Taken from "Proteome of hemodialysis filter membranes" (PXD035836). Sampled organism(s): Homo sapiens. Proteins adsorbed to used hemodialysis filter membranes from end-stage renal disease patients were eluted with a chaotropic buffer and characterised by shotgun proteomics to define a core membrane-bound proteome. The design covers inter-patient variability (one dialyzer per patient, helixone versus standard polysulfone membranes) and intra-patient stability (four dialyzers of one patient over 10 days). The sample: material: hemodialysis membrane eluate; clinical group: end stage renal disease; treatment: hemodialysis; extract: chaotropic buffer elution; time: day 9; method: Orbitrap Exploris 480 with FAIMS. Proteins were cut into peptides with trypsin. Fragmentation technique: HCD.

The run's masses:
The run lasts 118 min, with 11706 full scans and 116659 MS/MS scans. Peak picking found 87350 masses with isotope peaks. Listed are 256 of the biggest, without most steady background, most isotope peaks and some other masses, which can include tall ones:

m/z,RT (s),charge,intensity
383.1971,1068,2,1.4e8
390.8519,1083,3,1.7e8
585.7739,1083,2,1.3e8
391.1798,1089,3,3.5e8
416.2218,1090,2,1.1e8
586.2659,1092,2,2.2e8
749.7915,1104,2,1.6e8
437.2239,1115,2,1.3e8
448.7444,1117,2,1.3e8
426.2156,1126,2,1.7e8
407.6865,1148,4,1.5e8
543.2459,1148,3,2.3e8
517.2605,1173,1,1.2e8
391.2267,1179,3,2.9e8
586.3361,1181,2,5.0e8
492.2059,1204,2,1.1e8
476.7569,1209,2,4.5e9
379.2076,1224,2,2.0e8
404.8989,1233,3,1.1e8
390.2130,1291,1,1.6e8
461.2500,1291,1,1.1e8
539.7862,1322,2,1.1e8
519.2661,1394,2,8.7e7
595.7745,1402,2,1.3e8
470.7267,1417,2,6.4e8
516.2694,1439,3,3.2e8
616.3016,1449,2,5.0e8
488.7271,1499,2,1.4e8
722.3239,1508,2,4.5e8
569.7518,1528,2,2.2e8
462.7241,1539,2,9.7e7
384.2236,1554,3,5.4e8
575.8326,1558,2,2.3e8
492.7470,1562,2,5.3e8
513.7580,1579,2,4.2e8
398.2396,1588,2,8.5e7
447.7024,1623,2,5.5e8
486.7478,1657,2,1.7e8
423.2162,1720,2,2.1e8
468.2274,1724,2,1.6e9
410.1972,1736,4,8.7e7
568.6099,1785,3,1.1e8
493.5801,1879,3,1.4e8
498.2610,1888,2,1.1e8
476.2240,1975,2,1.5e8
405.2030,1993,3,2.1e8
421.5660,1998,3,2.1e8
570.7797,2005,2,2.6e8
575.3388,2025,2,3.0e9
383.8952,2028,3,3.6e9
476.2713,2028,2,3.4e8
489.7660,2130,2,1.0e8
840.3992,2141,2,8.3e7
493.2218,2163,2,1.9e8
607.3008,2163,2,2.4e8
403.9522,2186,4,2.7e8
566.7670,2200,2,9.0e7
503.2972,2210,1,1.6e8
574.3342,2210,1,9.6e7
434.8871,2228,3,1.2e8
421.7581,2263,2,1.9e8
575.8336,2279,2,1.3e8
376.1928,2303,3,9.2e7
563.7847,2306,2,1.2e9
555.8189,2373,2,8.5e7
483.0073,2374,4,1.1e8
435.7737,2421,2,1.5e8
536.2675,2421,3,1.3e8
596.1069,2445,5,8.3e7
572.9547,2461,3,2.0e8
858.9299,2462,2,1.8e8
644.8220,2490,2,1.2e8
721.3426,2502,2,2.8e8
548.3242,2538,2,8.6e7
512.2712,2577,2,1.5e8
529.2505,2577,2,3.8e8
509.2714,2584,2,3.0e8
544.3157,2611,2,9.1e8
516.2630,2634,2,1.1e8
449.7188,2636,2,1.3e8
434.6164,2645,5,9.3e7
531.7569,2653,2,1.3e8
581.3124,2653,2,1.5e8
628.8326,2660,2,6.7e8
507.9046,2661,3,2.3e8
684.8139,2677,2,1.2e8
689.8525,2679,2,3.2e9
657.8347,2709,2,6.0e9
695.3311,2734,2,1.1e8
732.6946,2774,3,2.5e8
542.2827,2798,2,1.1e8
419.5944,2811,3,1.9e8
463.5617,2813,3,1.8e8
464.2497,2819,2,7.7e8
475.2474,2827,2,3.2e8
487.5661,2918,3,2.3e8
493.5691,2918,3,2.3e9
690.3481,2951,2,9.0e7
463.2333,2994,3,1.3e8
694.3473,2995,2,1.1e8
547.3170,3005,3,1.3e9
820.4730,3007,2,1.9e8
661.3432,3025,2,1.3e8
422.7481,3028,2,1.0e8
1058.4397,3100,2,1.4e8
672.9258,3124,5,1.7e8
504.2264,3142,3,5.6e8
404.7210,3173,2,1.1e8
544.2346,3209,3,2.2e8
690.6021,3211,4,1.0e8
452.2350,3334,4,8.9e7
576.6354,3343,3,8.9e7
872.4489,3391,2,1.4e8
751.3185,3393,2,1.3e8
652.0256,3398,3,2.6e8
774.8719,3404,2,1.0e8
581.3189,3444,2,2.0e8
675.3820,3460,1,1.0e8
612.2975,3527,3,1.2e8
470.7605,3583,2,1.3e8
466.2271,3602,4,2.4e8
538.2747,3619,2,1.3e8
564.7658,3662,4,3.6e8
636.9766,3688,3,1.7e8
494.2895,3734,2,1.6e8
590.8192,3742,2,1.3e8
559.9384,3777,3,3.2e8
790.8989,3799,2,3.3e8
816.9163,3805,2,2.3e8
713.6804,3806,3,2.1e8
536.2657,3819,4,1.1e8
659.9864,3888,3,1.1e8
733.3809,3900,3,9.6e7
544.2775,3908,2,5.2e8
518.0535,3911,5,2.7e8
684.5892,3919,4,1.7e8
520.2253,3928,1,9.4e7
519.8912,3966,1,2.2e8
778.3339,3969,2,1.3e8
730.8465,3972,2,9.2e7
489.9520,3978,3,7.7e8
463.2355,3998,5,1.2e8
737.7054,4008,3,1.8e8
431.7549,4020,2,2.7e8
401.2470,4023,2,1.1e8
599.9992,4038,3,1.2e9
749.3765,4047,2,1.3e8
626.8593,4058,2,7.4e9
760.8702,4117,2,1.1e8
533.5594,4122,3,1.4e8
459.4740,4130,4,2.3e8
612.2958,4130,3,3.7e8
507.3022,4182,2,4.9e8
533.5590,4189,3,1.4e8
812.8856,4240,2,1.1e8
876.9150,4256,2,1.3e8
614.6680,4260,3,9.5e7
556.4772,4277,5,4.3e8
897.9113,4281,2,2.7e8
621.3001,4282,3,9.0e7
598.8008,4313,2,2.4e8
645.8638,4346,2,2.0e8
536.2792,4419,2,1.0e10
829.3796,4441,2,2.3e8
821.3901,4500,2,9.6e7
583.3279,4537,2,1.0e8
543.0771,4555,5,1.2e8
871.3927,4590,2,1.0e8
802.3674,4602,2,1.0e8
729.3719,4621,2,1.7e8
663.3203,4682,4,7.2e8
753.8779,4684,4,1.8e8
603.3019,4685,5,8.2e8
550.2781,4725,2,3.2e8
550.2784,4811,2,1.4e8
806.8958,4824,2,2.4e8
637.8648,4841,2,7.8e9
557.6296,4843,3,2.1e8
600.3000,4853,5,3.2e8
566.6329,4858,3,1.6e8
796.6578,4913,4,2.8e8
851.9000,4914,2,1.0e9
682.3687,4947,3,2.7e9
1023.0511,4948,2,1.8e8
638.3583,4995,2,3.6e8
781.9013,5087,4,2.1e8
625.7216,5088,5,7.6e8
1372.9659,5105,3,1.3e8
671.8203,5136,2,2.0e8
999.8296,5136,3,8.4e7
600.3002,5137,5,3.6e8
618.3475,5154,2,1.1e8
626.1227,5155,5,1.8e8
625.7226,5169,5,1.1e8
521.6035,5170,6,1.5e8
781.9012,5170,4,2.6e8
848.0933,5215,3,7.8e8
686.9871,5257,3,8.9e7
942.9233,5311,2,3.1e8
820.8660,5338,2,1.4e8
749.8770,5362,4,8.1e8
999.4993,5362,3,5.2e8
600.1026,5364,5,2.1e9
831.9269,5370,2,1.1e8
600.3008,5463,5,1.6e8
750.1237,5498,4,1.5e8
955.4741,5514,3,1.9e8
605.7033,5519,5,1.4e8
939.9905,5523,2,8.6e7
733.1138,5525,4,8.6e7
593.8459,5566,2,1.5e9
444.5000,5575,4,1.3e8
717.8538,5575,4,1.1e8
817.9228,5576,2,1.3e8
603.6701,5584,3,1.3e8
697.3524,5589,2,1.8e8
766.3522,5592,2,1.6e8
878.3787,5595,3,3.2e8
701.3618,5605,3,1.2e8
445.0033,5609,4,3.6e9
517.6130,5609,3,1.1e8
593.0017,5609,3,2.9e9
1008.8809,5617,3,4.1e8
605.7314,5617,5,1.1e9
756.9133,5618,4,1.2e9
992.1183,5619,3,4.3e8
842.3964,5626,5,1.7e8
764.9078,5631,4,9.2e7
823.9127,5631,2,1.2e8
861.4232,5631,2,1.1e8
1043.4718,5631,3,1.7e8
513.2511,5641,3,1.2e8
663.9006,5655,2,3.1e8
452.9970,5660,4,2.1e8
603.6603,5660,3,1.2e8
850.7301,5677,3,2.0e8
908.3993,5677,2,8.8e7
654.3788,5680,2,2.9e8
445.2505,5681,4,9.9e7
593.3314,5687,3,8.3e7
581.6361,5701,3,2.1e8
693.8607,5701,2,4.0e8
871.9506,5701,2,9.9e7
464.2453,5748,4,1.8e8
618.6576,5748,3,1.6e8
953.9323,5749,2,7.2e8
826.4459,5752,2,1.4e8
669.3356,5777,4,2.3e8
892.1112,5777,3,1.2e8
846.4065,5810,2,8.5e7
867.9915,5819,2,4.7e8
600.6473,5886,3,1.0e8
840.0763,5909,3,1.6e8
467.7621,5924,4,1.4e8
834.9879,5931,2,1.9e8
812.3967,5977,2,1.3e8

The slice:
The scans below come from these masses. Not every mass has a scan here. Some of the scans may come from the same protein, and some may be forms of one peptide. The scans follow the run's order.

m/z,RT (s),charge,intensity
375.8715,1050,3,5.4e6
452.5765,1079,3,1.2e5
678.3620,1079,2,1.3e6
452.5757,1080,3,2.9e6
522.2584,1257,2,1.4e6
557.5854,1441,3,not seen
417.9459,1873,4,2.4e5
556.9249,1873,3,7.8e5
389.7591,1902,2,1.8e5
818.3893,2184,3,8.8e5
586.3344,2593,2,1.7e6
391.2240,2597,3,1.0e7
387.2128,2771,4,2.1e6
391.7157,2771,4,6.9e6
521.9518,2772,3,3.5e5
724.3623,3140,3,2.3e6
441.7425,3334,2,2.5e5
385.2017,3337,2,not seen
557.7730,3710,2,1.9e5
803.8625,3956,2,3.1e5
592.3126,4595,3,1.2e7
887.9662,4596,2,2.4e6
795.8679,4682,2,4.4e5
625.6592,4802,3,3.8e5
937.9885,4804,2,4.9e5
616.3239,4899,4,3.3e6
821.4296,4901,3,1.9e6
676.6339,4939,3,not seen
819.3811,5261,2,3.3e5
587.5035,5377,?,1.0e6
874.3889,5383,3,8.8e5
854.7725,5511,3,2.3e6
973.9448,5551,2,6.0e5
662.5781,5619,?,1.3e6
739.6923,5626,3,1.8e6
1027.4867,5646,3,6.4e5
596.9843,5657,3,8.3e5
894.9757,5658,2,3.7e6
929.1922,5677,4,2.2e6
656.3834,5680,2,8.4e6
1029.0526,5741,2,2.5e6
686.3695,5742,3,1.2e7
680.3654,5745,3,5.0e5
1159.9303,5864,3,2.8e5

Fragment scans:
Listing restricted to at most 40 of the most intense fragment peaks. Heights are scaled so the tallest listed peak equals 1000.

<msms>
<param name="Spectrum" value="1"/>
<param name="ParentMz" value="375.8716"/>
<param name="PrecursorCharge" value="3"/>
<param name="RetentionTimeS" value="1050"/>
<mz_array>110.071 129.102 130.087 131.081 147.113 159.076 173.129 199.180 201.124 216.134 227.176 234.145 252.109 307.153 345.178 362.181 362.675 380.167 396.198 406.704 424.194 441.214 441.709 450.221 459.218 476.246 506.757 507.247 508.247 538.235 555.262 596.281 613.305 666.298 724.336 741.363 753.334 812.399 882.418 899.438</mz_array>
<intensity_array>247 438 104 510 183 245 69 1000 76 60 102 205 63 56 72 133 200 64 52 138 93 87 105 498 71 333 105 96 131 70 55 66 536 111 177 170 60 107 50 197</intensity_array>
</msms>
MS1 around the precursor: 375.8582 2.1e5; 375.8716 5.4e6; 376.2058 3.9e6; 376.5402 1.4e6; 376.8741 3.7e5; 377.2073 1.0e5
Rank 1: LISAQHNQSK
Conf.: 99%
Source protein: Spectrin alpha chain, erythrocytic 1 (SPTA1, P02549)
Peak annotations: 110.07: imm. H; 129.10: y1-H2O+; 130.09: y1-NH3+; 131.08: int(SA-CO); 147.11: y1+; 159.08: int(SA); 173.13: int(IS-CO); 199.18: a2+; 201.12: int(IS); 216.13: y2-H2O+; 227.18: b2+; 234.15: y2+; 252.11: int(HN); 307.15: y5++; 345.18: y3-NH3+; 362.18: y6-H2O++; 362.68: y6-NH3++; 380.17: int(QHN); 406.70: y7++; 424.19: int(SAQH); 441.21: y8-H2O++; 441.71: y8-NH3++; 450.22: y8++; 459.22: y4-NH3+; 476.25: y4+; 506.76: y9++; 596.28: y5-NH3+; 613.31: y5+; 724.34: y6-NH3+; 741.36: y6+; 812.40: y7+; 899.44: y8+

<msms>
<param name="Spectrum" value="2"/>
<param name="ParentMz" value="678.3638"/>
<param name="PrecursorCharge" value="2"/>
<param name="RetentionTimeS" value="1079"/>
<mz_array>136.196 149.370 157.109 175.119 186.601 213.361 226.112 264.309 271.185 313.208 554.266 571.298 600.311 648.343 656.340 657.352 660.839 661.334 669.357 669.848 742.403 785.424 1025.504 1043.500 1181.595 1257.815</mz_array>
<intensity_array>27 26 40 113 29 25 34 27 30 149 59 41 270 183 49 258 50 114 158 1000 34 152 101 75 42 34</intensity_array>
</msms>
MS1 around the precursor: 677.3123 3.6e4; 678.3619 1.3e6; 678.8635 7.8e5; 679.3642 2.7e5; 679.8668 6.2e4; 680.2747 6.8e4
Rank 1: RREEPGNITQR
Conf.: 90%
Source protein: Spectrin alpha chain, erythrocytic 1 (SPTA1, P02549)
Peak annotations: 157.11: y1-H2O+; 175.12: y1+; 313.21: b2+; 554.27: b4-NH3+; 571.30: b4+; 600.31: y10++; 669.36: prec-H2O++; 669.85: prec-NH3++; 785.42: y7+; 1025.50: y9-H2O+; 1043.50: y9+; 1181.60: b10+

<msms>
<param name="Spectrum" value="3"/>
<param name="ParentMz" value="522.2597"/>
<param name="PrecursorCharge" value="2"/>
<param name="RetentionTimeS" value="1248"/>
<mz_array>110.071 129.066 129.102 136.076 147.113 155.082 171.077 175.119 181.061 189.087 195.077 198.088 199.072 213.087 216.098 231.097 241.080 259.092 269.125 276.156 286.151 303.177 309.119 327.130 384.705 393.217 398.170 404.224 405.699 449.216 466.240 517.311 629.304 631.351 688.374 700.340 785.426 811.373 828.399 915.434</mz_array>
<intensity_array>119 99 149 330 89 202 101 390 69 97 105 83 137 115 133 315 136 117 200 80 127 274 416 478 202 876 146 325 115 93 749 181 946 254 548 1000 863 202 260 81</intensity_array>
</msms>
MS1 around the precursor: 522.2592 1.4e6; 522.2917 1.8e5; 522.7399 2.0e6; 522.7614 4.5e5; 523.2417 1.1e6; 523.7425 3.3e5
Relative to scan 2, the neutral mass is about 312.21 Da lighter. Shared peaks include that scan's y1+ and y7+. Shifted by that mass: scan 2's b4+ to 259.09 (b2+ here).
Rank 1: EEPGNITQR
Conf.: 99%
Source protein: Spectrin alpha chain, erythrocytic 1 (SPTA1, P02549)
Peak annotations: 155.08: int(PG); 175.12: y1+; 231.10: a2+; 241.08: b2-H2O+; 259.09: b2+; 269.13: int(PGN); 286.15: y2-NH3+; 303.18: y2+; 384.71: y7-NH3++; 393.22: y7++; 398.17: int(EPGN); 404.22: y3+; 517.31: y4+; 631.35: y5+; 688.37: y6+; 785.43: y7+

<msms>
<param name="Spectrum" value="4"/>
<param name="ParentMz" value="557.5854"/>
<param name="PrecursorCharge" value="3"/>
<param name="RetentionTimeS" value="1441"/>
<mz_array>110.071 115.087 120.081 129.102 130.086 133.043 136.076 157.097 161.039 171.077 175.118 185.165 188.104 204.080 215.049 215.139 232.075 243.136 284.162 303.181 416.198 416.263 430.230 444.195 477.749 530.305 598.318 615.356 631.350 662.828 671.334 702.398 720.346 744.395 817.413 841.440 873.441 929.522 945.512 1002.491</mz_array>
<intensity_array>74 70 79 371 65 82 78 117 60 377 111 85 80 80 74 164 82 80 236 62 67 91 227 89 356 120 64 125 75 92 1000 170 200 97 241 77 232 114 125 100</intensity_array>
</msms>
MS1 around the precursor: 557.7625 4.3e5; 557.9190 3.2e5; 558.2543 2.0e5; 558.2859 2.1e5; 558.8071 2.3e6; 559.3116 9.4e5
Rank 1: AC[+57.0215]DESYKDATNIQR
Conf.: 99%
Source protein: Spectrin alpha chain, erythrocytic 1 (SPTA1, P02549)
Peak annotations: 133.04: imm. C(cam); 136.08: imm. Y; 175.12: y1+; 204.08: a2+; 232.08: b2+; 303.18: y2+; 416.26: y3+; 530.31: y4+; 598.32: y10++; 631.35: y5+; 662.83: y11++; 702.40: y6+; 720.35: y12++; 817.41: y7+; 945.51: y8+

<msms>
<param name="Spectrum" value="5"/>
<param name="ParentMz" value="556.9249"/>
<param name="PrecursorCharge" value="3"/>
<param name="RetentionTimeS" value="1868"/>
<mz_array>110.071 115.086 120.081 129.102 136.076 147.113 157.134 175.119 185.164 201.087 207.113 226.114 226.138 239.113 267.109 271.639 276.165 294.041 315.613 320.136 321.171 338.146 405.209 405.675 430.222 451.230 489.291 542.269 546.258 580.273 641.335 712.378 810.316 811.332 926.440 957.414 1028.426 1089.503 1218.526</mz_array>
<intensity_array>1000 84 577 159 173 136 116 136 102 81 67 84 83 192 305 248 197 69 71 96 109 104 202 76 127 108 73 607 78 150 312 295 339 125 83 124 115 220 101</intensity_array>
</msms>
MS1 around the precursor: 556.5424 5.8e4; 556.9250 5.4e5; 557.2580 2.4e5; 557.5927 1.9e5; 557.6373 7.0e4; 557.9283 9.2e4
Rank 1: HEALEN[+0.9840]DFAVHETR
Conf.: 95%
Source protein: Spectrin alpha chain, erythrocytic 1 (SPTA1, P02549)
Peak annotations: 110.07: imm. H; 120.08: imm. F; 175.12: y1+; 201.09: int(EA); 226.11: b4++; 239.11: a2+; 267.11: b2+; 271.64: y4++; 276.17: y2+; 320.14: b3-H2O+; 321.17: y5++; 338.15: b3+; 405.21: y3+; 405.68: b7++; 430.22: y7++; 451.23: b4+; 542.27: y4+; 580.27: b5+; 641.34: y5+; 712.38: y6+; 810.32: b7+; 1028.43: b9+; 1089.50: y9+; 1218.53: y10+

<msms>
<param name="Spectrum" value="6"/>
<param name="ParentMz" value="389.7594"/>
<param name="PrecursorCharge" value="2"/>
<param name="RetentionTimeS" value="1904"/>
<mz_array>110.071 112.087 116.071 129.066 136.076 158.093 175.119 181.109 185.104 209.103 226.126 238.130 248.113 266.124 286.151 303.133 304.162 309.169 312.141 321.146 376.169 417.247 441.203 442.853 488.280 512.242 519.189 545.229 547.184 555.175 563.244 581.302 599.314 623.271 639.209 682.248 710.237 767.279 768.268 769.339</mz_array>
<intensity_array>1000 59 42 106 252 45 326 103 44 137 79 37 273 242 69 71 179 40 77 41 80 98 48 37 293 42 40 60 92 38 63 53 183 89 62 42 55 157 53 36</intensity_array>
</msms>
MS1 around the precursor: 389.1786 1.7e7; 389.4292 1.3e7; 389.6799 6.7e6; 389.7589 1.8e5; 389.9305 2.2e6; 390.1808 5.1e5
Rank 1: no reliable match

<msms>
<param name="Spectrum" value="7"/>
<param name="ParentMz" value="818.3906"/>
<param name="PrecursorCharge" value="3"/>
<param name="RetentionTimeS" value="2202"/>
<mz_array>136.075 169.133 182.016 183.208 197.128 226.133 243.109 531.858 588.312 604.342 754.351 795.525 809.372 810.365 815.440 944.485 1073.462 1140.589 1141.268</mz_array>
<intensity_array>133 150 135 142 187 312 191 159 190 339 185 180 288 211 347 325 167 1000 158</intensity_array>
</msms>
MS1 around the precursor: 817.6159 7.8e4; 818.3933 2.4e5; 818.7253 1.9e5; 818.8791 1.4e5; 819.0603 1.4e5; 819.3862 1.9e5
Rank 1: NQANAC[+57.0215]QQQQAAPVEGVAGEQRV
Conf.: 60%
Source protein: Spectrin alpha chain, erythrocytic 1 (SPTA1, P02549), if the peptide is right
Peak annotations: 169.13: int(PV-CO); 197.13: int(PV); 243.11: b2+; 588.31: y5+; 815.44: y8+; 944.49: y9+; 1140.59: y11+

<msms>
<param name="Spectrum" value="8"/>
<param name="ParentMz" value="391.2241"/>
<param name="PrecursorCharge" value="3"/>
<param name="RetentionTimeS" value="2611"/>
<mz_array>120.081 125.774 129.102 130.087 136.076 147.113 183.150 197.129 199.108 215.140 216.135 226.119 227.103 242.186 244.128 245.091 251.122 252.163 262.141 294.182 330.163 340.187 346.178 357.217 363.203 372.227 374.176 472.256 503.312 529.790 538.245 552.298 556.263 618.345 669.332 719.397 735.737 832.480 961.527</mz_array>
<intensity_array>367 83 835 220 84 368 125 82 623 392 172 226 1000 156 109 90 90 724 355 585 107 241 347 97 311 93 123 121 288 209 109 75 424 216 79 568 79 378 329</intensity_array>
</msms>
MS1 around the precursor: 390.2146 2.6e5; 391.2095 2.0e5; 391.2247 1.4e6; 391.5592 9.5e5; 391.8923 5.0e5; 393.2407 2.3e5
Rank 1: LPEITDLKDK
Conf.: 99%
Source protein: Spectrin alpha chain, erythrocytic 1 (SPTA1, P02549)
Peak annotations: 129.10: y1-H2O+; 130.09: y1-NH3+; 147.11: y1+; 183.15: a2+; 244.13: y2-H2O+; 252.16: y4++; 262.14: y2+; 330.16: int(ITD); 340.19: b3+; 372.23: y3-H2O+; 472.26: y8-H2O++; 503.31: y4+; 529.79: y9++; 556.26: int(PEITD); 618.35: y5+; 719.40: y6+; 832.48: y7+; 961.53: y8+

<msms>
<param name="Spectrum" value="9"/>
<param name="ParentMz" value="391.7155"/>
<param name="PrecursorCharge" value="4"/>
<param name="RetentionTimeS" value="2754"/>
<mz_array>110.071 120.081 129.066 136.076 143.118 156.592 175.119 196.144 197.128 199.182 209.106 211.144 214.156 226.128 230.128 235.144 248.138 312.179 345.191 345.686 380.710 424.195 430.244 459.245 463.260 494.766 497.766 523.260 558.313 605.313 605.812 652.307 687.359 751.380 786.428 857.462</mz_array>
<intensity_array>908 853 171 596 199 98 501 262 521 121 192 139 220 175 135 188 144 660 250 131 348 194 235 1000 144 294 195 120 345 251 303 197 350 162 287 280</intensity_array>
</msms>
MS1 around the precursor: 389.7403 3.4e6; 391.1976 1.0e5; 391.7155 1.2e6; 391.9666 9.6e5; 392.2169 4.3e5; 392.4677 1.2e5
Rank 1: QLLGSAHAVEVFHR
Conf.: 99%
Source protein: Spectrin alpha chain, erythrocytic 1 (SPTA1, P02549)
Peak annotations: 110.07: imm. H; 120.08: imm. F; 156.59: y2++; 175.12: y1+; 209.11: int(AH); 214.16: a2+; 230.13: y3++; 312.18: y2+; 345.19: b7-H2O++; 345.69: b7-NH3++; 380.71: b8-H2O++; 430.24: b9-H2O++; 459.25: y3+; 494.77: b10-H2O++; 497.77: y8++; 558.31: y4+; 605.31: y11++; 605.81: y11++ isotope; 687.36: y5+; 786.43: y6+; 857.46: y7+

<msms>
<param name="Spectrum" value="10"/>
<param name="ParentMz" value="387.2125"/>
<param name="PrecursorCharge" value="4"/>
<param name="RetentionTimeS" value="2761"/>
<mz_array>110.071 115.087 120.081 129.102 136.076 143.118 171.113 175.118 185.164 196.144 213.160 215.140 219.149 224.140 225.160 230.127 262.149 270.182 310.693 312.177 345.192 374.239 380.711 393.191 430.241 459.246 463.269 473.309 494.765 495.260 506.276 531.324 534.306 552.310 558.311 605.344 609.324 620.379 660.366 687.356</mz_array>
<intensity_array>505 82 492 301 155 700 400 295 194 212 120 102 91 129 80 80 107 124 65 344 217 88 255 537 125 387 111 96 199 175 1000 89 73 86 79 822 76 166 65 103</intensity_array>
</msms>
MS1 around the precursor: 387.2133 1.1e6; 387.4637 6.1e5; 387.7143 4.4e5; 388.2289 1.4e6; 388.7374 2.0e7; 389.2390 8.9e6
Against scan 9, this peptide measures about 18.01 Da lighter. The peaks in common include that scan's y1+, y2+, y3+, y3++, y4+ and y5+.
Rank 1: QLLGS[-18.0106]AHAVEVFHR
Conf.: 80%
Source protein: Spectrin alpha chain, erythrocytic 1 (SPTA1, P02549), if the peptide is right
Peak annotations: 110.07: imm. H; 120.08: imm. F; 175.12: y1+; 224.14: b2-H2O+; 230.13: y3++; 312.18: y2+; 345.19: b7++; 380.71: b8++; 430.24: b9++; 459.25: y3+; 463.27: b5-H2O+; 494.77: b10++; 534.31: b6-H2O+; 552.31: b6+; 558.31: y4+; 609.32: b12-NH3++; 687.36: y5+

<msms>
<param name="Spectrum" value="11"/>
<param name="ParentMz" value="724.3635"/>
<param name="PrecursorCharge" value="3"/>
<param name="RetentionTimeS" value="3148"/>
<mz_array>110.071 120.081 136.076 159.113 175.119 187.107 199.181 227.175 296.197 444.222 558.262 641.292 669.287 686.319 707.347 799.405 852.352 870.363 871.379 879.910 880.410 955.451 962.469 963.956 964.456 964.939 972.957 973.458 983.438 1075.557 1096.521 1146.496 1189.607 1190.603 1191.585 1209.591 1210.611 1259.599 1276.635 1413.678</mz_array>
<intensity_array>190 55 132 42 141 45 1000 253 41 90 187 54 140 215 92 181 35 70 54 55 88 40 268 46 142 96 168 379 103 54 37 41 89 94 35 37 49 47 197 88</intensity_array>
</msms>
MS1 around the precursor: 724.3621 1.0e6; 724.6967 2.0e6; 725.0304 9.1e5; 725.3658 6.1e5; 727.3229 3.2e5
Rank 1: LISVDTEHSNIYLQNGPDR
Conf.: 99%
Source protein: Ceruloplasmin (CP, P00450)
Peak annotations: 110.07: imm. H; 136.08: imm. Y; 159.11: int(SV-CO); 175.12: y1+; 187.11: int(SV); 199.18: a2+; 227.18: b2+; 296.20: b3-H2O+; 444.22: y4+; 558.26: y5+; 669.29: y6-NH3+; 686.32: y6+; 707.35: y12++; 799.41: y7+; 871.38: y15-NH3++; 879.91: y15++; 880.41: y15++ isotope; 962.47: y8+; 963.96: y17-H2O++; 964.46: b9-H2O+; 972.96: y17++; 973.46: y17++ isotope; 1075.56: y9+; 1096.52: b10+; 1189.61: y10+; 1190.60: y10+ isotope; 1191.59: b11-H2O+; 1209.59: b11+; 1259.60: y11-NH3+; 1276.64: y11+; 1413.68: y12+

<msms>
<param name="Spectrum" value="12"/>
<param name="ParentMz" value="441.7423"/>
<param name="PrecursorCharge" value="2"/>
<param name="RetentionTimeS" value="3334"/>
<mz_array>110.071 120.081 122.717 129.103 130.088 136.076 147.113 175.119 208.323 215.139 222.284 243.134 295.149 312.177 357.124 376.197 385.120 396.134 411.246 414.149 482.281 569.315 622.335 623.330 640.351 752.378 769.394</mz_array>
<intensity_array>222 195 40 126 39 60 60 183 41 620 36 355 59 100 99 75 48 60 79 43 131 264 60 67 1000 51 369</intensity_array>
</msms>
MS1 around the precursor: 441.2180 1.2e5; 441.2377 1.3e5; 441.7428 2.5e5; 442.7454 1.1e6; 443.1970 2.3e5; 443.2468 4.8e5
Rank 1: LEASAVHR
Conf.: 99%
Source protein: Spectrin alpha chain, erythrocytic 1 (SPTA1, P02549)
Peak annotations: 110.07: imm. H; 175.12: y1+; 215.14: a2+; 243.13: b2+; 295.15: y2-NH3+; 312.18: y2+; 376.20: y7-H2O++; 411.25: y3+; 482.28: y4+; 569.32: y5+; 622.34: y6-H2O+; 623.33: y6-NH3+; 640.35: y6+; 769.39: y7+

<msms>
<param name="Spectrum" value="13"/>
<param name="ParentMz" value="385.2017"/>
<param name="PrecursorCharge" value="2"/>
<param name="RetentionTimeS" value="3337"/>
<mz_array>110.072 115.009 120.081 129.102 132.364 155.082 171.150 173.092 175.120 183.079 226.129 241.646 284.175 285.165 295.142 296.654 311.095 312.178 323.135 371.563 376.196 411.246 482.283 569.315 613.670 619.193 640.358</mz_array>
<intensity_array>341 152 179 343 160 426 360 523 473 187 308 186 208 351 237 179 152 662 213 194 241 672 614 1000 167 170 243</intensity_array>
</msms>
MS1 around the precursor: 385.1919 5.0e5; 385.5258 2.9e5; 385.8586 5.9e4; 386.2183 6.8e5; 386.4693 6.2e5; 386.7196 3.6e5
Relative to scan 12, the neutral mass is about 113.08 Da lighter. The peaks in common include that scan's y1+, y2+, y3+, y4+, y5+ and y6+.
Rank 1: EASAVHR
Conf.: 99%
Source protein: Spectrin alpha chain, erythrocytic 1 (SPTA1, P02549)
Peak annotations: 110.07: imm. H; 173.09: a2+; 175.12: y1+; 183.08: b2-H2O+; 241.65: y4++; 285.17: y5++; 312.18: y2+; 376.20: prec-H2O++; 411.25: y3+; 482.28: y4+; 569.32: y5+; 640.36: y6+

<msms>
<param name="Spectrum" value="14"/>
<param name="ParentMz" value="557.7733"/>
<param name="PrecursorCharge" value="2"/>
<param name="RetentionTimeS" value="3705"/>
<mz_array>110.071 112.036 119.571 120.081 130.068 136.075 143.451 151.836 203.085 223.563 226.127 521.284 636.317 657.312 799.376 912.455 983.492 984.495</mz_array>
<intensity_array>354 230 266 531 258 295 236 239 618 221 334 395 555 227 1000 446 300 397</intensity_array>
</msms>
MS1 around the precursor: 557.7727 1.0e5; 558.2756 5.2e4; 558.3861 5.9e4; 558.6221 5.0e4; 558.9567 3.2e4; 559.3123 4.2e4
Rank 1: MALYDFQAR
Conf.: 99%
Source protein: Spectrin alpha chain, erythrocytic 1 (SPTA1, P02549)
Peak annotations: 120.08: imm. F; 136.08: imm. Y; 203.09: b2+; 521.28: y4+; 636.32: y5+; 799.38: y6+; 912.46: y7+; 983.49: y8+

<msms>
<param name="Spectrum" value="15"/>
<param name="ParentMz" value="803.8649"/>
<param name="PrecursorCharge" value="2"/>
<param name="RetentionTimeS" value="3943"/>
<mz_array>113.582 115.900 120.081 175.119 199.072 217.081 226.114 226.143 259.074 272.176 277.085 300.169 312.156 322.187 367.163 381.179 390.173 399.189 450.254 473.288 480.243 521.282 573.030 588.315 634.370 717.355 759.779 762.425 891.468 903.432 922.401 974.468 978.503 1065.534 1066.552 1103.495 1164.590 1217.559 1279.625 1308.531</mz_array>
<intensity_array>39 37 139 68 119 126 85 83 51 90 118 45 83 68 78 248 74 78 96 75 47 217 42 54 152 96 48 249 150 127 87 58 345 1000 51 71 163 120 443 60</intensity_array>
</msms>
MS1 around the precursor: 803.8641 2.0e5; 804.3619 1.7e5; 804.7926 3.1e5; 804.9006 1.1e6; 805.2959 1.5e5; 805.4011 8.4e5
Rank 1: M[+15.9949]ELNEAWEDLQGR
Conf.: 99%
Source protein: Spectrin alpha chain, erythrocytic 1 (SPTA1, P02549)
Peak annotations: 175.12: y1+; 259.07: b2-H2O+; 277.09: b2+; 390.17: b3+; 473.29: y4+; 588.32: y5+; 717.36: y6+; 903.43: y7+; 974.47: y8+; 1103.50: y9+; 1217.56: y10+

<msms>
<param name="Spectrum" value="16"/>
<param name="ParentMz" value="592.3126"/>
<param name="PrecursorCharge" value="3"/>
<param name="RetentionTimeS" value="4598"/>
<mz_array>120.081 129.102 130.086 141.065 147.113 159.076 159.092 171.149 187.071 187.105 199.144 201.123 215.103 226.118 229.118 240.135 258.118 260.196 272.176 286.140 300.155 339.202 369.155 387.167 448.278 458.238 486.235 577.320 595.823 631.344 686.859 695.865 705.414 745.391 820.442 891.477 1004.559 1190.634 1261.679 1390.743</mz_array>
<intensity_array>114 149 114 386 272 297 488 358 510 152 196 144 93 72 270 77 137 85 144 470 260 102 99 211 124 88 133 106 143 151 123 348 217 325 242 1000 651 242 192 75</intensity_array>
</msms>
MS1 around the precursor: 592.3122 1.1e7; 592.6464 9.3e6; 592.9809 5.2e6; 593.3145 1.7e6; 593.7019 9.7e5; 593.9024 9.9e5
Rank 1: ADVVEAWIADKETSLK
Conf.: 99%
Source protein: Spectrin alpha chain, erythrocytic 1 (SPTA1, P02549)
Peak annotations: 129.10: y1-H2O+; 130.09: y1-NH3+; 147.11: y1+; 159.08: a2+; 159.09: imm. W; 171.15: int(VV-CO); 187.07: b2+; 199.14: int(VV); 201.12: int(SL); 215.10: int(DV); 229.12: int(VE); 260.20: y2+; 286.14: b3+; 300.16: int(VEA); 369.16: int(EAW-H2O); 387.17: int(EAW); 448.28: y4+; 486.24: int(VEAW); 577.32: y5+; 595.82: y10++; 631.34: y11++; 686.86: y12-H2O++; 695.87: y12++; 705.41: y6+; 745.39: y13++; 820.44: y7+; 891.48: y8+; 1004.56: y9+; 1190.63: y10+; 1261.68: y11+

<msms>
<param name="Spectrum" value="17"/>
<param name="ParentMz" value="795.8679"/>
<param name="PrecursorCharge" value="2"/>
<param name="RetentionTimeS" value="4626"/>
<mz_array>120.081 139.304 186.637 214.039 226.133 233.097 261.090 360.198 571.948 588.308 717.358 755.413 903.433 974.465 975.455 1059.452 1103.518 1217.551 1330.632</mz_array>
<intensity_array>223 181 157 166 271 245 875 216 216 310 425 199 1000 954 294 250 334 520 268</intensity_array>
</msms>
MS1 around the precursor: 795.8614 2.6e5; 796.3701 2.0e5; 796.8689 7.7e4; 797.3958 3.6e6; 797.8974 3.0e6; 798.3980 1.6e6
Relative to scan 15, the neutral mass is about 15.99 Da lighter. Shared peaks include that scan's y5+, y6+, y7+, y8+, y9+ and y10+. Shifted by that mass: scan 15's b2+ to 261.09.
Rank 1: MELNEAWEDLQGR
Conf.: 99%
Source protein: Spectrin alpha chain, erythrocytic 1 (SPTA1, P02549)
Peak annotations: 233.10: a2+; 261.09: b2+; 360.20: y3+; 588.31: y5+; 717.36: y6+; 903.43: y7+; 974.47: y8+; 1103.52: y9+; 1217.55: y10+; 1330.63: y11+

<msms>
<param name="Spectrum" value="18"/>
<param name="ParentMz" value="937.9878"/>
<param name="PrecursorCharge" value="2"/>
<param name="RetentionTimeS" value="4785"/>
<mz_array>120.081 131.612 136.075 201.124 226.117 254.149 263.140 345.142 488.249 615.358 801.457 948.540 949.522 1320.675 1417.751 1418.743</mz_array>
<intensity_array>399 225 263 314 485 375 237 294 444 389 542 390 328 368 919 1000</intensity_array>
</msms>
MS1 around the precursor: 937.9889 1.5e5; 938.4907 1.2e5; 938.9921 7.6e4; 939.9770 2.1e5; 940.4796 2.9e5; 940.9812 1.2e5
Rank 1: LSAADPGSDLFSVQALQR
Conf.: 90%
Source protein: Spectrin alpha chain, erythrocytic 1 (SPTA1, P02549)
Peak annotations: 120.08: imm. F; 201.12: b2+; 254.15: b3-H2O+; 345.14: int(SAAD); 615.36: y5+; 801.46: y7+; 948.54: y8+; 1320.68: y12+; 1417.75: y13+; 1418.74: y13+ isotope

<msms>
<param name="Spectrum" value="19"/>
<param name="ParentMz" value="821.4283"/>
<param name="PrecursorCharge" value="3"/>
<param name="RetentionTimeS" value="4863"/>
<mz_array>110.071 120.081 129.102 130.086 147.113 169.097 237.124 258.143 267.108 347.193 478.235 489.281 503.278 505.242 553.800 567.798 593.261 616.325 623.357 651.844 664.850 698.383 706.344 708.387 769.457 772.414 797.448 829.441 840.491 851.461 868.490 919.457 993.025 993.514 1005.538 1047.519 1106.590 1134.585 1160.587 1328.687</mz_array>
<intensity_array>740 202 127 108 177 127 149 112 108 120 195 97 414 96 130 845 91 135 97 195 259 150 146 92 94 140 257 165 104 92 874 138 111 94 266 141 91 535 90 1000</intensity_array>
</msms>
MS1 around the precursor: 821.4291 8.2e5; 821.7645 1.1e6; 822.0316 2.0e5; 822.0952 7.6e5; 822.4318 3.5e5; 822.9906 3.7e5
Rank 1: RLEGELVAHEPAIQNVLDMAEK
Conf.: 99%
Source protein: Spectrin alpha chain, erythrocytic 1 (SPTA1, P02549)
Peak annotations: 110.07: imm. H; 129.10: y1-H2O+; 130.09: y1-NH3+; 147.11: y1+; 169.10: int(PA); 258.14: y2-H2O+; 267.11: int(HE); 347.19: y3+; 478.24: y4+; 503.28: b9++; 567.80: b10++; 593.26: y5+; 616.33: b11++; 651.84: b12++; 664.85: y12++; 698.38: b6+; 706.34: y6+; 708.39: b13++; 769.46: a7+; 772.41: b14++; 797.45: b7+; 829.44: b15++; 840.49: a8+; 851.46: b8-NH3+; 868.49: b8+; 919.46: y8+; 993.03: b18++; 1005.54: b9+; 1047.52: y9+; 1106.59: a10+; 1134.59: b10+; 1160.59: y10+; 1328.69: y12+

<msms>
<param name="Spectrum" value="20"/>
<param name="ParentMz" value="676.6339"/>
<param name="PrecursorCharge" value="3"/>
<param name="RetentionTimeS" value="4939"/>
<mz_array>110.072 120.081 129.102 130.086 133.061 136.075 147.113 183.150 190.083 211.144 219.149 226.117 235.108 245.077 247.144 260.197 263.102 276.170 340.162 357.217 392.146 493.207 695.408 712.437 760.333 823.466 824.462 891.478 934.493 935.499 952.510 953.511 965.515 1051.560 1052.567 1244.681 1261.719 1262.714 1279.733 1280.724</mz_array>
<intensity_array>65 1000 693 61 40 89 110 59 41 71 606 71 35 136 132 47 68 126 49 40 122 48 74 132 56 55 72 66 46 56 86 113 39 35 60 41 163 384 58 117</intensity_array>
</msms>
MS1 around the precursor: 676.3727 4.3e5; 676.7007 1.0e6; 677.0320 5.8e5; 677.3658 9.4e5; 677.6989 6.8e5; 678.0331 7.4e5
Rank 1: SHLSGYDYVGFTNSYFGN
Conf.: 60%
Source protein: Spectrin alpha chain, erythrocytic 1 (SPTA1, P02549), if the peptide is right
Peak annotations: 110.07: imm. H; 120.08: imm. F; 133.06: y1+; 136.08: imm. Y; 190.08: y2+; 760.33: b7+

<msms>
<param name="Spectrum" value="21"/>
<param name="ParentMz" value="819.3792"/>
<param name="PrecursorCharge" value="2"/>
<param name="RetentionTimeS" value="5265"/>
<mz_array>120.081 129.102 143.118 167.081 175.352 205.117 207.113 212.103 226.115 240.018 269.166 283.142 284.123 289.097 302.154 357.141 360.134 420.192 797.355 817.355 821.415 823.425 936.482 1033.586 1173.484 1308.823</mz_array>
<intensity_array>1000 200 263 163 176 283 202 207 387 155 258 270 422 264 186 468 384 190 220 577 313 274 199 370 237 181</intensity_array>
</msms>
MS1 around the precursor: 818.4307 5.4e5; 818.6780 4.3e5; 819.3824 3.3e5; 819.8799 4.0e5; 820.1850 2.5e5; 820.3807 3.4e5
Rank 1: C[+57.0215]QALSAADPGSDLFSV
Conf.: 90%
Source protein: Spectrin alpha chain, erythrocytic 1 (SPTA1, P02549)
Peak annotations: 120.08: imm. F; 205.12: y2+; 284.12: int(ADP); 289.10: b2+; 357.14: int(DPGS); 360.13: b3+; 817.36: b8+; 821.42: y8+; 1173.48: b12+

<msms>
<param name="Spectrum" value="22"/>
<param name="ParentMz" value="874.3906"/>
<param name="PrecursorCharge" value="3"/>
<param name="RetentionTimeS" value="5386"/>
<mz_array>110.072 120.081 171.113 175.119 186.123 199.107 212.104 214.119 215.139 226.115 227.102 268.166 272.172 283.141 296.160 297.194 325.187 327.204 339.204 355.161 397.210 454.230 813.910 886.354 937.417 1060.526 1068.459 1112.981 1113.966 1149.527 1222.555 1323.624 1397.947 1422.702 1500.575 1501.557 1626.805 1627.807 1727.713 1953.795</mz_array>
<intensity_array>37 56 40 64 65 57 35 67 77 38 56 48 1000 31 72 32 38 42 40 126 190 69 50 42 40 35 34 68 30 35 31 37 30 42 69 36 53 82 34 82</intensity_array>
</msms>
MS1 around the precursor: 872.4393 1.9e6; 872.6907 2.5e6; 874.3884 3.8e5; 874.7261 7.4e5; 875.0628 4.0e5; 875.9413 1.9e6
Rank 1: [-17.0265]-QALTPEQVSFC[+57.0215]ATHMQQYMDPR
Conf.: 90%
Source protein: Spectrin alpha chain, erythrocytic 1 (SPTA1, P02549)
Peak annotations: 110.07: imm. H; 120.08: imm. F; 171.11: int(TP-CO); 175.12: y1+; 199.11: int(TP); 215.14: int(LT); 227.10: int(PE); 268.17: a3+; 272.17: y2+; 296.16: b3+; 355.16: int(PEQ); 397.21: b4+; 454.23: int(PEQV); 937.42: y7+; 1068.46: y8+; 1112.98: y18++

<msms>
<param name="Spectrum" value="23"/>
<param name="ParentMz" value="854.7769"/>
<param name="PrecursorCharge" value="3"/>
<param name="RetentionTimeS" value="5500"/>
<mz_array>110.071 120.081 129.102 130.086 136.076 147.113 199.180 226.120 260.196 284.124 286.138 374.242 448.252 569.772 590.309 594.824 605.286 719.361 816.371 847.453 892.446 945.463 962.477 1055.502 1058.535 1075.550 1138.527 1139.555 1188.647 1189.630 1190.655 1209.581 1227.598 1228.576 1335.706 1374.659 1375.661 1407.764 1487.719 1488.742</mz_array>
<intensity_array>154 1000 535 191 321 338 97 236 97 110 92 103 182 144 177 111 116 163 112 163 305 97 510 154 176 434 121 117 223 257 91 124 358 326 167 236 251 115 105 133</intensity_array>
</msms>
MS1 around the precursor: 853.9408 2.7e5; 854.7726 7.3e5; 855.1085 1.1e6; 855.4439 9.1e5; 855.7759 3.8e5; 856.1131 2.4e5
Rank 1: KGYVSLEDYTAFLIDKESENIK
Conf.: 99%
Source protein: Spectrin alpha chain, erythrocytic 1 (SPTA1, P02549)
Peak annotations: 120.08: imm. F; 129.10: y1-H2O+; 130.09: y1-NH3+; 136.08: imm. Y; 147.11: y1+; 260.20: y2+; 374.24: y3+; 448.25: b4+; 569.77: b10-H2O++; 590.31: y5+; 594.82: y10++; 605.29: b11-H2O++; 719.36: y6+; 847.45: y7+; 892.45: b8+; 945.46: y8-NH3+; 962.48: y8+; 1055.50: b9+; 1058.54: y9-NH3+; 1075.55: y9+; 1138.53: b10-H2O+; 1188.65: y10+; 1209.58: b11-H2O+; 1227.60: b11+; 1335.71: y11+; 1374.66: b12+; 1375.66: b12+ isotope; 1487.72: b13+

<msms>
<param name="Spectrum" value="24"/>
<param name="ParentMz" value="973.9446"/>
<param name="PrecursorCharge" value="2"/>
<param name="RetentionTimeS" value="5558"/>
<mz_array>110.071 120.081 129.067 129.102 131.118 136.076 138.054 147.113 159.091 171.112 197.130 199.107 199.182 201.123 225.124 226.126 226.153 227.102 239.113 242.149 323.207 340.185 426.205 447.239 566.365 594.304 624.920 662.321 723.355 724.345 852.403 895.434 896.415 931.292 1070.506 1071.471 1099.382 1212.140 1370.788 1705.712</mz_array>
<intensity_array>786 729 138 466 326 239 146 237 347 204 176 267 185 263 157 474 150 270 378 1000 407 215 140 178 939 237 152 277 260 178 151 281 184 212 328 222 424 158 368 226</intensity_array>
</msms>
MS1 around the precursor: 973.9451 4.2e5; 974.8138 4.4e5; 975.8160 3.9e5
Rank 1: LQLEDDYAFQ[+0.9840]EFNWK
Conf.: 98%
Source protein: Spectrin alpha chain, erythrocytic 1 (SPTA1, P02549)
Peak annotations: 120.08: imm. F; 129.10: y1-H2O+; 136.08: imm. Y; 147.11: y1+; 159.09: imm. W; 225.12: b2-NH3+; 242.15: b2+; 447.24: y3+; 594.30: y4+; 723.36: y5+; 852.40: y6+; 1070.51: y8+; 1705.71: y13+

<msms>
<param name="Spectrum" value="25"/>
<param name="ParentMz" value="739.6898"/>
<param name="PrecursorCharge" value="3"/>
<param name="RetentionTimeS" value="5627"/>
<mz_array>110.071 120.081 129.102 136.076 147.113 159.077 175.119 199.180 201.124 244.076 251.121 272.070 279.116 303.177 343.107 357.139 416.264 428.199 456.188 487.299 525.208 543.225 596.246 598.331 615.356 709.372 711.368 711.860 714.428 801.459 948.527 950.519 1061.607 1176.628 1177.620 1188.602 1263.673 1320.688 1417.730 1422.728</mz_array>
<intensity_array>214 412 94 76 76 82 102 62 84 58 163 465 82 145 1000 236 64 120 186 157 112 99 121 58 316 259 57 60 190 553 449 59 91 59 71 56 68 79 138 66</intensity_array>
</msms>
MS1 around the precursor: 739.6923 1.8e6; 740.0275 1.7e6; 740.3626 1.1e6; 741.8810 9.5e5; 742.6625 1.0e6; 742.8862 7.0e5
Compared with scan 18, this peptide measures about 342.09 Da heavier. The peaks in common include scan 18's y5+, y7+, y8+, y12+ and y13+.
Rank 1: C[+57.0215]Q[-17.0265]ALSAADPGSDLFSVQALQR
Conf.: 75%
Source protein: Spectrin alpha chain, erythrocytic 1 (SPTA1, P02549), if the peptide is right
Peak annotations: 120.08: imm. F; 159.08: int(SA); 175.12: y1+; 201.12: int(LS); 244.08: a2+; 272.07: b2+; 303.18: y2+; 343.11: b3+; 357.14: int(DPGS); 416.26: y3+; 428.20: a4+; 456.19: b4+; 487.30: y4+; 525.21: b5-H2O+; 543.23: b5+; 596.25: b6-H2O+; 598.33: y5-NH3+; 615.36: y5+; 709.37: y13++; 714.43: y6+; 801.46: y7+; 948.53: y8+; 1061.61: y9+; 1176.63: y10+; 1263.67: y11+; 1320.69: y12+; 1417.73: y13+

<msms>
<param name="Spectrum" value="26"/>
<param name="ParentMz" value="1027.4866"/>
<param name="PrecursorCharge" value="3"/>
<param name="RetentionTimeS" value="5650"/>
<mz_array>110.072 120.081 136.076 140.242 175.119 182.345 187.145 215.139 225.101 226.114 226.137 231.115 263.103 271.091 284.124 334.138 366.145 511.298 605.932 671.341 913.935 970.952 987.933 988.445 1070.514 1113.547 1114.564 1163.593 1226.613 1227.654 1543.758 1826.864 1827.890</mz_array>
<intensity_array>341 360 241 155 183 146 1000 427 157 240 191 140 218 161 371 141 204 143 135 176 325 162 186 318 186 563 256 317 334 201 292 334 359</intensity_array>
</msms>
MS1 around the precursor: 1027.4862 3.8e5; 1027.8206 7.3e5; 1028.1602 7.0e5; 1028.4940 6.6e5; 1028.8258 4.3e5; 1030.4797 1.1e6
Rank 1: TLFDAYMVAQNPGEWMLSC[+57.0215]QNLNHLK
Conf.: 90%
Source protein: Ceruloplasmin (CP, P00450)
Peak annotations: 110.07: imm. H; 120.08: imm. F; 136.08: imm. Y; 187.15: a2+; 215.14: b2+; 231.12: int(MV); 263.10: int(FD); 284.12: int(PGE); 334.14: int(FDA); 366.15: int(AYM); 511.30: y4+; 913.94: y15++; 970.95: y16++; 1070.51: y18++; 1113.55: y9+; 1226.61: y10+; 1543.76: y12+; 1826.86: y15+

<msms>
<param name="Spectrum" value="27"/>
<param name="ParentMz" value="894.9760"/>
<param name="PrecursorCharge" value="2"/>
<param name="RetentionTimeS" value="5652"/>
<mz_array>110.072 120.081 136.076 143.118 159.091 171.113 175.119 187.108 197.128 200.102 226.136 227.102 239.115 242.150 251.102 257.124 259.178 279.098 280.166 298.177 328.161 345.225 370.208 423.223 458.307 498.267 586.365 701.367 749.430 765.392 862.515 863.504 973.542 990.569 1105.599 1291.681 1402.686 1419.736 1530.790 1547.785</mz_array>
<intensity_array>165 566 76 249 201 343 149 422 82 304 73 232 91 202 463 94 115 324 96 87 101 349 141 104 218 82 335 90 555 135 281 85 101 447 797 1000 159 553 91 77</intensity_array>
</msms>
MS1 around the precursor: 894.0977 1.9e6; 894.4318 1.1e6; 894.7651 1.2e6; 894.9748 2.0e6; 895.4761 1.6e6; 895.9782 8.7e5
Rank 1: GLAQQWDQLYQLGLR
Conf.: 99%
Source protein: Spectrin alpha chain, erythrocytic 1 (SPTA1, P02549)
Peak annotations: 136.08: imm. Y; 143.12: a2+; 159.09: imm. W; 171.11: b2+; 175.12: y1+; 200.10: int(AQ); 242.15: b3+; 257.12: int(QQ); 328.16: int(AQQ); 345.23: y3+; 370.21: b4+; 458.31: y4+; 498.27: b5+; 586.37: y5+; 701.37: y11-H2O++; 749.43: y6+; 765.39: y12-H2O++; 862.52: y7+; 973.54: y8-NH3+; 990.57: y8+; 1105.60: y9+; 1291.68: y10+; 1419.74: y11+; 1547.79: y12+

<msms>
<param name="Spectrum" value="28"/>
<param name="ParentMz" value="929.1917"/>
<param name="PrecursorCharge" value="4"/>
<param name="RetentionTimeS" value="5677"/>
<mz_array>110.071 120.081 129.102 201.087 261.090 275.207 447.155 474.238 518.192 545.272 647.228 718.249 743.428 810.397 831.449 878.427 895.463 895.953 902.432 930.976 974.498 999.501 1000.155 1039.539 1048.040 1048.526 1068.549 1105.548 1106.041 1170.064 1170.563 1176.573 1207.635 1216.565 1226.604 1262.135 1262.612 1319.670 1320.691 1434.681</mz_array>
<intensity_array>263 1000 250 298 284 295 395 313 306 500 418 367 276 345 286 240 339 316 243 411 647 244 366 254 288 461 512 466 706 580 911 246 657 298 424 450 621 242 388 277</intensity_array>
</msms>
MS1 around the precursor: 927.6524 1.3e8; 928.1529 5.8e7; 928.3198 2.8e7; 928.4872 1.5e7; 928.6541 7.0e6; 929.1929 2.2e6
Rank 1: ADMEAEAPTFQALEDFSAELIDSGHHASPEIEKK
Conf.: 99%
Source protein: Spectrin alpha chain, erythrocytic 1 (SPTA1, P02549)
Peak annotations: 110.07: imm. H; 120.08: imm. F; 129.10: y1-H2O+; 201.09: int(EA); 261.09: int(ME); 275.21: y2+; 447.16: b4+; 474.24: int(PTFQ); 518.19: b5+; 545.27: int(PTFQA); 647.23: b6+; 743.43: y6+; 895.46: y16++; 930.98: y17++; 974.50: y18++; 999.50: y27+++; 1048.04: y19++; 1105.55: y20++; 1106.04: y20++ isotope; 1170.06: y21++; 1170.56: y21++ isotope; 1176.57: y32+++; 1226.60: y22++; 1262.14: y23++; 1319.67: y12+; 1434.68: y13+

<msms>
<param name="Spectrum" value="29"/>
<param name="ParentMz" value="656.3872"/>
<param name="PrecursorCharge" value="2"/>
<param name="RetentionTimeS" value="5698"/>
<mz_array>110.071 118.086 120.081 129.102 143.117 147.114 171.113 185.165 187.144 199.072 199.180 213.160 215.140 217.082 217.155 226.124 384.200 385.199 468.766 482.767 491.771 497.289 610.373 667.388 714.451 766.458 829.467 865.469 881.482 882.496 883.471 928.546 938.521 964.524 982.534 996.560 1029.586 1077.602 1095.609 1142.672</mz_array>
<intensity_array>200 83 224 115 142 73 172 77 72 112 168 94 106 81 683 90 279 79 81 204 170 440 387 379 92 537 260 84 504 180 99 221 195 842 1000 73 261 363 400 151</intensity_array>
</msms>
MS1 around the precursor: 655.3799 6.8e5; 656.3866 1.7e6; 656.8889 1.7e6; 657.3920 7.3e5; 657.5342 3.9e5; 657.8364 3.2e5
Rank 1: VFHLLGVDTLVV
Conf.: 99%
Source protein: Purine nucleoside phosphorylase (PNP, P00491)
Peak annotations: 110.07: imm. H; 118.09: y1+; 120.08: imm. F; 143.12: int(LG-CO); 171.11: int(LG); 185.17: int(LV-CO); 187.14: int(TL-CO); 199.07: int(DT-H2O); 213.16: int(LV); 215.14: int(TL); 217.08: int(DT); 217.16: y2+; 384.20: b3+; 482.77: b9-H2O++; 491.77: b9++; 497.29: b4+; 610.37: b5+; 667.39: b6+; 766.46: b7+; 881.48: b8+; 964.52: b9-H2O+; 982.53: b9+; 1077.60: b10-H2O+; 1095.61: b10+

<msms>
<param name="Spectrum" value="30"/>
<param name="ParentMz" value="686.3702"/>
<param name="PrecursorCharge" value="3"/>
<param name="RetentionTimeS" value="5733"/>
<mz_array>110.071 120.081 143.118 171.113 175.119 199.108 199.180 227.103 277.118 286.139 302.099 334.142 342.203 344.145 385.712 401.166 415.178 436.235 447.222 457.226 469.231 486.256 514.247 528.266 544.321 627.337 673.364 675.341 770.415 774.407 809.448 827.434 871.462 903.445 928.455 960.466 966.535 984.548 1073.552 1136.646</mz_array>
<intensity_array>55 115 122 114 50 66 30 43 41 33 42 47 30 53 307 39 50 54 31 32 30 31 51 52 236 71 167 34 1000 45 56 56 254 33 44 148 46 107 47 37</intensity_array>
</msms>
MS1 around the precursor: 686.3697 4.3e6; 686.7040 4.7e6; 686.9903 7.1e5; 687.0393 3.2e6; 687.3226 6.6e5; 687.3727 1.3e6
Rank 1: VADDLLFEGLLTPEGAQIR
Conf.: 99%
Source protein: Spectrin alpha chain, erythrocytic 1 (SPTA1, P02549)
Peak annotations: 120.08: imm. F; 143.12: a2+; 171.11: b2+; 175.12: y1+; 199.11: int(TP); 227.10: int(PE); 277.12: int(FE); 286.14: b3+; 302.10: int(ADD); 334.14: int(FEG); 342.20: int(DLL); 344.15: int(DDL); 385.71: y7++; 401.17: b4+; 436.24: y8++; 447.22: int(LFEG); 457.23: int(DDLL); 486.26: a5+; 514.25: b5+; 544.32: y5+; 627.34: b6+; 673.36: y6+; 770.42: y7+; 774.41: b7+; 871.46: y8+; 903.45: b8+; 960.47: b9+; 966.54: y9-H2O+; 984.55: y9+; 1073.55: b10+; 1136.65: y11-H2O+

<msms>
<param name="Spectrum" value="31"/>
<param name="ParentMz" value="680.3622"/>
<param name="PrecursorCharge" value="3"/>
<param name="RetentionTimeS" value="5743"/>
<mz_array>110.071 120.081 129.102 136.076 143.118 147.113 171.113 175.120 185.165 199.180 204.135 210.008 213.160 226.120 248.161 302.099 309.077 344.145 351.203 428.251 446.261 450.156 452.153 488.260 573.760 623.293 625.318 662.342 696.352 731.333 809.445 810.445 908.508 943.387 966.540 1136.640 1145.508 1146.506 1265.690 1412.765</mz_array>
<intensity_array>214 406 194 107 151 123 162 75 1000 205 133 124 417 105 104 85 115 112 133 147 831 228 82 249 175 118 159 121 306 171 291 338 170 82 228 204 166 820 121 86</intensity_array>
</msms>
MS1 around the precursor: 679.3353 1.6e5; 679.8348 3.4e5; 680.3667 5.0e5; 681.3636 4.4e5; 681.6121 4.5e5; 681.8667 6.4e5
Rank 1: VADDLLFEGLLT[-18.0106]PEGAQIR
Conf.: 25%
Alternatives: VADDLLFEGLLTPE[-18.0106]GAQIR, probability 15%
The site of the modification is ambiguous.
Source protein: Spectrin alpha chain, erythrocytic 1 (SPTA1, P02549), if the peptide is right
Peak annotations, taking the likeliest candidate: 120.08: imm. F; 143.12: a2+; 171.11: b2+; 175.12: y1+; 966.54: y9+; 1136.64: y11+; 1265.69: y12+; 1412.77: y13+

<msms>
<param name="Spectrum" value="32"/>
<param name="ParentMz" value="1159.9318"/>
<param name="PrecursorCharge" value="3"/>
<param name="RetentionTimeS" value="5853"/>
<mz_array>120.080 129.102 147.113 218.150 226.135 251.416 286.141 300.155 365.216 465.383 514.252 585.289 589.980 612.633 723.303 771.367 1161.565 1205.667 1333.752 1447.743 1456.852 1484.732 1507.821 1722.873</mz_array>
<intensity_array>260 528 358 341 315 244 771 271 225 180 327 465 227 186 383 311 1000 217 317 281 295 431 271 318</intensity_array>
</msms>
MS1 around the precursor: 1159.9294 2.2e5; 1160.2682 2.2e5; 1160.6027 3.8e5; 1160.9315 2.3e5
Rank 1: ADVVEAWIADKETSLKTNGN[+0.9840]GADLGDFLTLLAK as its M+1 isotope
Conf.: 50%
Alternatives: ADVVEAWIADKETSLKTN[+0.9840]GNGADLGDFLTLLAK as its M+1 isotope, probability 35%
Source protein: Spectrin alpha chain, erythrocytic 1 (SPTA1, P02549)
Peak annotations, taking the likeliest candidate: 120.08: imm. F; 129.10: y1-H2O+; 147.11: y1+; 218.15: y2+; 286.14: b3+; 300.16: int(VEA); 514.25: b5+; 585.29: b6+; 771.37: b7+; 1205.67: y11+; 1333.75: y13+

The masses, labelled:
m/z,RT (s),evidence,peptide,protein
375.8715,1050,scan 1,LISAQHNQSK,SPTA1
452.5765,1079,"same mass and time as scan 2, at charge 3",RREEPGNITQR,SPTA1
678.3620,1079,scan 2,RREEPGNITQR,SPTA1
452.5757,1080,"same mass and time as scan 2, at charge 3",RREEPGNITQR,SPTA1
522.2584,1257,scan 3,EEPGNITQR,SPTA1
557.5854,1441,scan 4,AC[+57.0215]DESYKDATNIQR,SPTA1
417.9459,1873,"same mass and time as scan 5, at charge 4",HEALEN[+0.9840]DFAVHETR,SPTA1
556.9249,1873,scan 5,HEALEN[+0.9840]DFAVHETR,SPTA1
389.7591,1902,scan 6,unknown,-
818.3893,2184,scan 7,NQANAC[+57.0215]QQQQAAPVEGVAGEQRV (uncertain),"SPTA1, if the peptide is right"
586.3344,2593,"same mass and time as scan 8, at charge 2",LPEITDLKDK,SPTA1
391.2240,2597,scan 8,LPEITDLKDK,SPTA1
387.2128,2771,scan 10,QLLGS[-18.0106]AHAVEVFHR (uncertain),"SPTA1, if the peptide is right"
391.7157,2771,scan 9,QLLGSAHAVEVFHR,SPTA1
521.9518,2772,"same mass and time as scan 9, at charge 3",QLLGSAHAVEVFHR,SPTA1
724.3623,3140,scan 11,LISVDTEHSNIYLQNGPDR,CP
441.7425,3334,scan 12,LEASAVHR,SPTA1
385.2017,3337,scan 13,EASAVHR,SPTA1
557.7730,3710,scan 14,MALYDFQAR,SPTA1
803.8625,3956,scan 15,M[+15.9949]ELNEAWEDLQGR,SPTA1
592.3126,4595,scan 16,ADVVEAWIADKETSLK,SPTA1
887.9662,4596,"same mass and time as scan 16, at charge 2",ADVVEAWIADKETSLK,SPTA1
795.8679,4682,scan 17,MELNEAWEDLQGR,SPTA1
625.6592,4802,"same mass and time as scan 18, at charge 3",LSAADPGSDLFSVQALQR,SPTA1
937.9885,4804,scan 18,LSAADPGSDLFSVQALQR,SPTA1
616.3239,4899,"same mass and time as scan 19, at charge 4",RLEGELVAHEPAIQNVLDMAEK,SPTA1
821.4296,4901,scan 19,RLEGELVAHEPAIQNVLDMAEK,SPTA1
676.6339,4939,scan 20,SHLSGYDYVGFTNSYFGN (uncertain),"SPTA1, if the peptide is right"
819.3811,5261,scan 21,C[+57.0215]QALSAADPGSDLFSV,SPTA1
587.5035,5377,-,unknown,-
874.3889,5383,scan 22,[-17.0265]-QALTPEQVSFC[+57.0215]ATHMQQYMDPR,SPTA1
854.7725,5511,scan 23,KGYVSLEDYTAFLIDKESENIK,SPTA1
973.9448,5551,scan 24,LQLEDDYAFQ[+0.9840]EFNWK,SPTA1
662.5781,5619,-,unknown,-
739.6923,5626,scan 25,C[+57.0215]Q[-17.0265]ALSAADPGSDLFSVQALQR (uncertain),"SPTA1, if the peptide is right"
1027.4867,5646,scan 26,TLFDAYMVAQNPGEWMLSC[+57.0215]QNLNHLK,CP
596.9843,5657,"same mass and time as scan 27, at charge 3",GLAQQWDQLYQLGLR,SPTA1
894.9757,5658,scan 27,GLAQQWDQLYQLGLR,SPTA1
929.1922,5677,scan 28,ADMEAEAPTFQALEDFSAELIDSGHHASPEIEKK,SPTA1
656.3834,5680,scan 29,VFHLLGVDTLVV,PNP
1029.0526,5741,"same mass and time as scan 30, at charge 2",VADDLLFEGLLTPEGAQIR,SPTA1
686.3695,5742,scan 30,VADDLLFEGLLTPEGAQIR,SPTA1
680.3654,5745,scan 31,VADDLLFEGLLT[-18.0106]PEGAQIR (only a guess),"SPTA1, if the peptide is right"
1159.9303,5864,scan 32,ADVVEAWIADKETSLKTNGN[+0.9840]GADLGDFLTLLAK as its M+1 isotope (uncertain),SPTA1

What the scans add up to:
- Scans 1, 2, 3, 4, 5, 8, 9, 12, 13, 14, 15, 16, 17, 18, 19, 21, 22, 23, 24, 27, 28, 30 and 32: 22 peptides of Spectrin alpha chain, erythrocytic 1 (SPTA1, P02549). These scans cover residues 983-991, 1046-1056, 1140-1158, 1177-1190, 1203-1223, 1265-1277, 1336-1369, 1523-1536, 1757-1778, 1861-1874, 1922-1969, 1985-2004, 2021-2028, 2237-2251, 2331-2352 and 2378-2399 of its 2419 residues. Scans 7, 10, 20, 25 and 31 may belong here too.
- Scans 11 and 26: 2 peptides of Ceruloplasmin (CP, P00450). These scans cover residues 44-62 and 320-345 of its 1065 residues.